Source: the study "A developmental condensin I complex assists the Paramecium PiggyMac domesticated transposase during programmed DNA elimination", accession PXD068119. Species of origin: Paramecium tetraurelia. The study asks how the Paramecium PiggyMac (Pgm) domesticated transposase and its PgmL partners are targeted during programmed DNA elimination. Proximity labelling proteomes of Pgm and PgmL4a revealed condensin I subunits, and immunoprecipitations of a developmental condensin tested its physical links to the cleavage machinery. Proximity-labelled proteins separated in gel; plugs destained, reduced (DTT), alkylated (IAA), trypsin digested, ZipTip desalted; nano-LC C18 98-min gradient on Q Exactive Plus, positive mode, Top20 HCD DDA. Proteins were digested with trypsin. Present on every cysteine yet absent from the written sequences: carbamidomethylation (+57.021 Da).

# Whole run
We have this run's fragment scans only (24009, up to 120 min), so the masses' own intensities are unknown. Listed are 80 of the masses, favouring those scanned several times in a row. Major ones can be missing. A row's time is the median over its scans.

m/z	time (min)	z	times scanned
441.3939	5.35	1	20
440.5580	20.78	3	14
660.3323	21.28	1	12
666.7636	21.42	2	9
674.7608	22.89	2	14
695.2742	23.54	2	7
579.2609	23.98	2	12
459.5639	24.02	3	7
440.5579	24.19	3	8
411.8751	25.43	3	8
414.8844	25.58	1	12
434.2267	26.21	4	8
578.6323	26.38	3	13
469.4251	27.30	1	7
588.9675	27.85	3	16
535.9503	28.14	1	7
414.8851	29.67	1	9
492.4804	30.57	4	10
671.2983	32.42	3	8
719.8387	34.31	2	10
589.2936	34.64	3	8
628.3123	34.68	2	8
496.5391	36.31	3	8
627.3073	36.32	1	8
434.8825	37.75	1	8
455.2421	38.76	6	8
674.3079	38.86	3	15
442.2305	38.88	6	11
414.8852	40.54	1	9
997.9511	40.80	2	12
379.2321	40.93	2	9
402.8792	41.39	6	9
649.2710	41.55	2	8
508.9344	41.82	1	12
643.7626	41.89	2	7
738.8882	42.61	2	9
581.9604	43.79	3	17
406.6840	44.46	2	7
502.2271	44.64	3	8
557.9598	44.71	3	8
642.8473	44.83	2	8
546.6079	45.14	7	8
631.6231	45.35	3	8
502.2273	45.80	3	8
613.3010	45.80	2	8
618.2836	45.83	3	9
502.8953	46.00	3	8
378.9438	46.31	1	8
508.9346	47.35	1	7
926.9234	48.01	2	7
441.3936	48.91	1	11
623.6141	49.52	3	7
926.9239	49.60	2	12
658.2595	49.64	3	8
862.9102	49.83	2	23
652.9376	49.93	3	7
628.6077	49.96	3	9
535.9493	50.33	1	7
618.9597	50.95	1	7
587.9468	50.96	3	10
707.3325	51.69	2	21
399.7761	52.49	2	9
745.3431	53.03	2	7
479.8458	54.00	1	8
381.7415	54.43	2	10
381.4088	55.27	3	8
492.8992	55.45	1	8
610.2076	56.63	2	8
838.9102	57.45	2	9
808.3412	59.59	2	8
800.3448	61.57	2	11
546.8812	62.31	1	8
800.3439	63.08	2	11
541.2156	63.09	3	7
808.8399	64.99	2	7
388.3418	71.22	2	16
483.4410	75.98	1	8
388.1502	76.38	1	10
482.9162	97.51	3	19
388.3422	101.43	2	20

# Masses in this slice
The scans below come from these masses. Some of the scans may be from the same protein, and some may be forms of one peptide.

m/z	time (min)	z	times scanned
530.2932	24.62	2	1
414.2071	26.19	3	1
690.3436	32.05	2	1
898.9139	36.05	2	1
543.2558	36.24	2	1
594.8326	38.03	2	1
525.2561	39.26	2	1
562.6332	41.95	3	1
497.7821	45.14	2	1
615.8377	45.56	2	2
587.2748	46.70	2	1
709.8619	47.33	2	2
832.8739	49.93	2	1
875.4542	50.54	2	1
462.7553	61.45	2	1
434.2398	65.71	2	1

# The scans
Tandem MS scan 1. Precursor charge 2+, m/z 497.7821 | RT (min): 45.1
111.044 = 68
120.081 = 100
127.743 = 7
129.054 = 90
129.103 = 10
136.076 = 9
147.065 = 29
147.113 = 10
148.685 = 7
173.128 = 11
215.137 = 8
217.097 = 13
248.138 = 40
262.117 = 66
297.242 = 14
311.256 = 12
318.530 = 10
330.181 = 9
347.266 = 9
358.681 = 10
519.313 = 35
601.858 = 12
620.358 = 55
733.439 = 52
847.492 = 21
Best candidate: FNITGTLTK 99%
Ion assignments: 147.113 y1, 519.313 y5, 620.358 y6, 733.439 y7, 847.492 y8, 262.117 b2, 129.103 y1-H2O, 215.137 internal IT, 120.081 imm(F)

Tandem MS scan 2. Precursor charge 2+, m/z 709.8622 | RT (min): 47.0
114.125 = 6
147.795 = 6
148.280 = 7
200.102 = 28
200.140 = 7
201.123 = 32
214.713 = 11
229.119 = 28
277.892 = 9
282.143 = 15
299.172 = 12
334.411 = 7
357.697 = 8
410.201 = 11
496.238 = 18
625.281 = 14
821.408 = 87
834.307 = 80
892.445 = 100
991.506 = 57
Best candidate: EVAQVAPVEFSDK 99%
Ion assignments: 496.238 y4, 625.281 y5, 821.408 y7, 892.445 y8, 991.506 y9, 229.119 b2, 282.143 b3-H2O, 410.201 b4-H2O, 201.123 a2, 200.102 internal AQ, 299.172 internal VAQ

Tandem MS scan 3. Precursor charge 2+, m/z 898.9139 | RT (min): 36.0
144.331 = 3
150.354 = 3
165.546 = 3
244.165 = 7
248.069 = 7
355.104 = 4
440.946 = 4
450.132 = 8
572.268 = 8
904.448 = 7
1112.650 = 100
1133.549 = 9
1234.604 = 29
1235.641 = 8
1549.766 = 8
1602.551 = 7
Best candidate: SCSDITTQAQCTSLPK 90%
Ion assignments: 244.165 y2, 904.448 y8, 1133.549 y10, 1234.604 y11, 1549.766 y14, 248.069 b2, 450.132 b4

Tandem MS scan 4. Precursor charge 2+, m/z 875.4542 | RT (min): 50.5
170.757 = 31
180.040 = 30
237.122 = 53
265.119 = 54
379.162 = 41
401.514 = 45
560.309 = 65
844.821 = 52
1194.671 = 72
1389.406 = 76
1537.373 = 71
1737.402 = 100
Best candidate: TYNLATNTPTIAQDVK 60%
Ion assignments: 560.309 y5, 265.119 b2, 379.162 b3, 237.122 a2

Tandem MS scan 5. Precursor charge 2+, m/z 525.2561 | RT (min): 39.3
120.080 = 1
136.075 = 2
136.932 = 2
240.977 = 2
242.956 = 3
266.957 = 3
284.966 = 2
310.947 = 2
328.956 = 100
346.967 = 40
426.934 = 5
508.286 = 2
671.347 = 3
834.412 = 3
Best candidate: NTYYFVSR 90%
Ion assignments: 508.286 y4, 671.347 y5, 834.412 y6, 120.080 imm(F), 136.075 imm(Y)

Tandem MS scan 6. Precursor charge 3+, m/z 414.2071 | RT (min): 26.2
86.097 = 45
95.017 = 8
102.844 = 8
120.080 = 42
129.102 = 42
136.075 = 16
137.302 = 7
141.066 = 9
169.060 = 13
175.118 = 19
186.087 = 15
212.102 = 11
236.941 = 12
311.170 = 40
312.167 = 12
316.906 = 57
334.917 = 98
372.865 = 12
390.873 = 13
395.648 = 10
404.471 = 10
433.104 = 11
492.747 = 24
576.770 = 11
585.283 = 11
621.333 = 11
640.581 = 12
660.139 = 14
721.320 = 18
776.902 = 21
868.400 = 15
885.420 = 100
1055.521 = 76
Best candidate: ANAVFDEYRR 99%
Ion assignments: 175.118 y1, 312.167 y4++, 885.420 y6, 492.747 y7++, 1055.521 y8, 585.283 y9++, 186.087 b2, 721.320 y5-NH3, 868.400 y6-NH3, 576.770 y9-NH3++, 169.060 b2-NH3, 120.080 imm(F), 136.075 imm(Y)

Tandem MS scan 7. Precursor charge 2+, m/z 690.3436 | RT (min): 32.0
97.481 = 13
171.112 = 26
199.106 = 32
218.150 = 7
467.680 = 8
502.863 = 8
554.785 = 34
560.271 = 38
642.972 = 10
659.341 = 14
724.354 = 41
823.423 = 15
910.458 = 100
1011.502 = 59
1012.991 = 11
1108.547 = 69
Best candidate: GDVPTSVTNQYAK 99%
Ion assignments: 218.150 y2, 724.354 y6, 823.423 y7, 910.458 y8, 1011.502 y9, 1108.547 y10, 554.785 y10++, 171.112 internal PT-CO, 199.106 internal PT

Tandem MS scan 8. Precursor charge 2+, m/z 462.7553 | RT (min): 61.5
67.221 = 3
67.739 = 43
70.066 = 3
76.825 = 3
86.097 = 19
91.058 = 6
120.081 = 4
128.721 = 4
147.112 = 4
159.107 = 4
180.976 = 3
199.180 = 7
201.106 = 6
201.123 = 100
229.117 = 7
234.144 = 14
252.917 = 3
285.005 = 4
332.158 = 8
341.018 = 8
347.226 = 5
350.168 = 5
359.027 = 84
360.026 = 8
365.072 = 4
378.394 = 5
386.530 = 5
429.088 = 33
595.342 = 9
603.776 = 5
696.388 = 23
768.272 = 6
Best candidate: DLTTFLSK 98%
Ion assignments: 147.112 y1, 234.144 y2, 347.226 y3, 595.342 y5, 696.388 y6, 229.117 b2, 201.123 a2, 332.158 internal TTF-H2O, 350.168 internal TTF, 86.097 imm(L/I), 120.081 imm(F)

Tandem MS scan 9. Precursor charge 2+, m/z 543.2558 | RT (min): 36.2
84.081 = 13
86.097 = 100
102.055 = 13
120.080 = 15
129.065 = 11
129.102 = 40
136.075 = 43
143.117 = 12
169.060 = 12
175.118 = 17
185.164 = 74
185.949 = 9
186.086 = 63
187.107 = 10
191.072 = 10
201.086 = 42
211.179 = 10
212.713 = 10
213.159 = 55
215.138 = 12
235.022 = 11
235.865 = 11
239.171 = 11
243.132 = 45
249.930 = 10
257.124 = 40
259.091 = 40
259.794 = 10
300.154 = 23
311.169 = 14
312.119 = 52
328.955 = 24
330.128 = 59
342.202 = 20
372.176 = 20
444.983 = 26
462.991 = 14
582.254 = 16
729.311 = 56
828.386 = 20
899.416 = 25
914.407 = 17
Best candidate: ANAVFDEYR selected as M+1 99%
Ion assignments: 175.118 y1, 582.254 y4, 729.311 y5, 828.386 y6, 899.416 y7, 186.086 b2, 257.124 b3, 169.060 b2-NH3, 102.055 imm(E), 120.080 imm(F), 136.075 imm(Y)

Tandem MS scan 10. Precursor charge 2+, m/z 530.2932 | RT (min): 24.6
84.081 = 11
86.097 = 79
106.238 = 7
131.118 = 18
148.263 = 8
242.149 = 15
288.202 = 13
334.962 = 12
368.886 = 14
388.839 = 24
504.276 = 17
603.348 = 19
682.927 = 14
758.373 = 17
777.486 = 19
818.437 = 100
Best candidate: LQSQVSELR 85%
Ion assignments: 288.202 y2, 504.276 y4, 603.348 y5, 818.437 y7, 242.149 b2, 86.097 imm(L/I)

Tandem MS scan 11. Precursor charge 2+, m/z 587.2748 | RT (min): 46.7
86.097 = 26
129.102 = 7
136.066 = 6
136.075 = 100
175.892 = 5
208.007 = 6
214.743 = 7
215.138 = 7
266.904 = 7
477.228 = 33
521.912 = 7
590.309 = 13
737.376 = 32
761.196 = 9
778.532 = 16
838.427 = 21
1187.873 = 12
Best candidate: DGYTFITNDK 90%
Ion assignments: 477.228 y4, 590.309 y5, 737.376 y6, 838.427 y7, 129.102 y1-H2O, 215.138 internal IT, 86.097 imm(L/I), 136.075 imm(Y)

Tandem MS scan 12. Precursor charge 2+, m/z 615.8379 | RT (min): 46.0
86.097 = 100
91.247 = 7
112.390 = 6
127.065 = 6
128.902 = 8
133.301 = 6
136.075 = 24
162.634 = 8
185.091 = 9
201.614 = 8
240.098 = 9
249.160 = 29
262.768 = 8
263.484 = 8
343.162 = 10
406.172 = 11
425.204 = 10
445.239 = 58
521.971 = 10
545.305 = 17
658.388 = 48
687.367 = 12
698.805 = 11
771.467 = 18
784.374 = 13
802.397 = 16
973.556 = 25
Best candidate: EQTTIIEQLR 90%
Ion assignments: 545.305 y4, 658.388 y5, 771.467 y6, 973.556 y8, 240.098 b2-H2O, 86.097 imm(L/I)

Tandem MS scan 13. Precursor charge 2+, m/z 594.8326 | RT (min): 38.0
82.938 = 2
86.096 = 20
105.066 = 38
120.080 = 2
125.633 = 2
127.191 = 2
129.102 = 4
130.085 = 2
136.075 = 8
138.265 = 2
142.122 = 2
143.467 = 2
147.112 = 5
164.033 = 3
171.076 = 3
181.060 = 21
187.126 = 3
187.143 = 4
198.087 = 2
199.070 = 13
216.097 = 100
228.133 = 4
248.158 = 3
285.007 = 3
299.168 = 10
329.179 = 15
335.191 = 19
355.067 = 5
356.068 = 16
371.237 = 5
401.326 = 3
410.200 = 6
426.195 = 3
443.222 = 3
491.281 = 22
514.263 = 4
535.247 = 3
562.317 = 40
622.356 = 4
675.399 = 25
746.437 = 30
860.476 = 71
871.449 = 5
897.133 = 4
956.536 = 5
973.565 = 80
Best candidate: SQLNALAGVSTK 99%
Ion assignments: 147.112 y1, 248.158 y2, 335.191 y3, 491.281 y5, 562.317 y6, 675.399 y7, 746.437 y8, 860.476 y9, 973.565 y10, 216.097 b2, 329.179 b3, 443.222 b4, 514.263 b5, 129.102 y1-H2O, 130.085 y1-NH3, 956.536 y10-NH3, 198.087 b2-H2O, 199.070 b2-NH3, 426.195 b4-NH3, 228.133 internal LN, 299.168 internal LNA, 86.096 imm(L/I)

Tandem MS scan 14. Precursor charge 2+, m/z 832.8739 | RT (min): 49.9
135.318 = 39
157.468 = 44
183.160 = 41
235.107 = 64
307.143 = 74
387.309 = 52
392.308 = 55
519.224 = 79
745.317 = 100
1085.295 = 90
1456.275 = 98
Best candidate: YALSCNPLPEPDCK selected as M+1 70%; YALSCN[+0.9840]PLPEPDCK 10%
Ion assignments for the leading candidate: 307.143 y2, 519.224 y4, 745.317 y6, 235.107 b2

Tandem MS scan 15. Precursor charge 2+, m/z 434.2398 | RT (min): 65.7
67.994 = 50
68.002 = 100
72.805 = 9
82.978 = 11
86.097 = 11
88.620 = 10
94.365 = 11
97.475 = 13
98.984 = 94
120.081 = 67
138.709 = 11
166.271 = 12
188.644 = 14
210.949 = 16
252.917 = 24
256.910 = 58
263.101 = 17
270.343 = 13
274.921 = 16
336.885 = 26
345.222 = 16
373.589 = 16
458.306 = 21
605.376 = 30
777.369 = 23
Best candidate: FDFLIGR 90%
Ion assignments: 345.222 y3, 458.306 y4, 605.376 y5, 263.101 b2, 86.097 imm(L/I), 120.081 imm(F)

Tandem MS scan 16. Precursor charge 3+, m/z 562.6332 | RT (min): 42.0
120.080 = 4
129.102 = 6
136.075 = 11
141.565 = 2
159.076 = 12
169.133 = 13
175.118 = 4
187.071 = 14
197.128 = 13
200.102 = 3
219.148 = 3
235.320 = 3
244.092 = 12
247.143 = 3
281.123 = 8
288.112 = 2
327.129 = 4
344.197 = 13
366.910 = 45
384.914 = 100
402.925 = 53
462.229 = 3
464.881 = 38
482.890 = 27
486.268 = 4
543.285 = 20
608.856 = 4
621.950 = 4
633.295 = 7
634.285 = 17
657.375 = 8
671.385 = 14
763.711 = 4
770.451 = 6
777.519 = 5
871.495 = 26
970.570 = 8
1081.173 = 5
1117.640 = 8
Best candidate: ADGEPVFVTVKPEAAR 99%
Ion assignments: 175.118 y1, 543.285 y5, 671.385 y6, 770.451 y7, 871.495 y8, 970.570 y9, 1117.640 y10, 608.856 y11++, 657.375 y12++, 187.071 b2, 244.092 b3, 159.076 a2, 344.197 internal PVF, 120.080 imm(F)

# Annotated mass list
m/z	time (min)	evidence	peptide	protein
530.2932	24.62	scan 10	LQSQVSELR	Uncharacterized protein (A0BCM0)
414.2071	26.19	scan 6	ANAVFDEYRR	F-actin-capping protein subunit beta (A0EDL6)
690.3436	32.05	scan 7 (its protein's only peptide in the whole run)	GDVPTSVTNQYAK	START domain-containing protein (A0BFT6) (rests on one peptide)
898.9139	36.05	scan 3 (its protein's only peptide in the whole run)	SCSDITTQAQCTSLPK	Chromosome undetermined scaffold_87, whole genome shotgun sequence (Q6QF61) (rests on one peptide)
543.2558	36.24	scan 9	ANAVFDEYR selected as M+1	F-actin-capping protein subunit beta (A0EDL6)
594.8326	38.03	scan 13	SQLNALAGVSTK	Uncharacterized protein (A0CZC5)
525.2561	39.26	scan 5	NTYYFVSR	Uncharacterized protein (A0CE87)
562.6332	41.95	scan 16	ADGEPVFVTVKPEAAR	Uncharacterized protein (A0BC72)
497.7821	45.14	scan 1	FNITGTLTK	F-actin-capping protein subunit beta (A0EDL6)
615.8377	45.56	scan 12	EQTTIIEQLR	Uncharacterized protein (A0BCM0)
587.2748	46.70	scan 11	DGYTFITNDK	Uncharacterized protein (A0CE87)
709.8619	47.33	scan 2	EVAQVAPVEFSDK	Uncharacterized protein (A0BC72)
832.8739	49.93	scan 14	YALSCNPLPEPDCK selected as M+1 (uncertain)	Uncharacterized protein (A0CE87), if the peptide is right
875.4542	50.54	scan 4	TYNLATNTPTIAQDVK (uncertain)	Uncharacterized protein (A0BC72), if the peptide is right
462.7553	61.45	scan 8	DLTTFLSK	Uncharacterized protein (A0CE87)
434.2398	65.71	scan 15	FDFLIGR	Uncharacterized protein (A0CZC5)

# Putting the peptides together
- Scans 1, 6 and 9: 3 peptides of F-actin-capping protein subunit beta (GSPATT00025727001, A0EDL6). These scans cover residues 100-109 and 189-197 of its 275 residues.
- Scans 2 and 16: 2 peptides of Uncharacterized protein (GSPATT00004233001, A0BC72). These scans cover residues 30-45 and 461-473 of its 1590 residues. Scan 4 may belong here too.
- Scans 5, 8 and 11: 3 peptides of Uncharacterized protein (GSPATT00037540001, A0CE87). These scans cover residues 376-383, 862-871 and 1061-1068 of its 1433 residues. Scan 14 may belong here too.
- Scans 10 and 12: 2 peptides of Uncharacterized protein (GSPATT00004381001, A0BCM0). These scans cover residues 54-72 of its 1328 residues.
- Scans 13 and 15: 2 peptides of Uncharacterized protein (GSPATT00011715001, A0CZC5). These scans cover residues 177-183 and 237-248 of its 310 residues.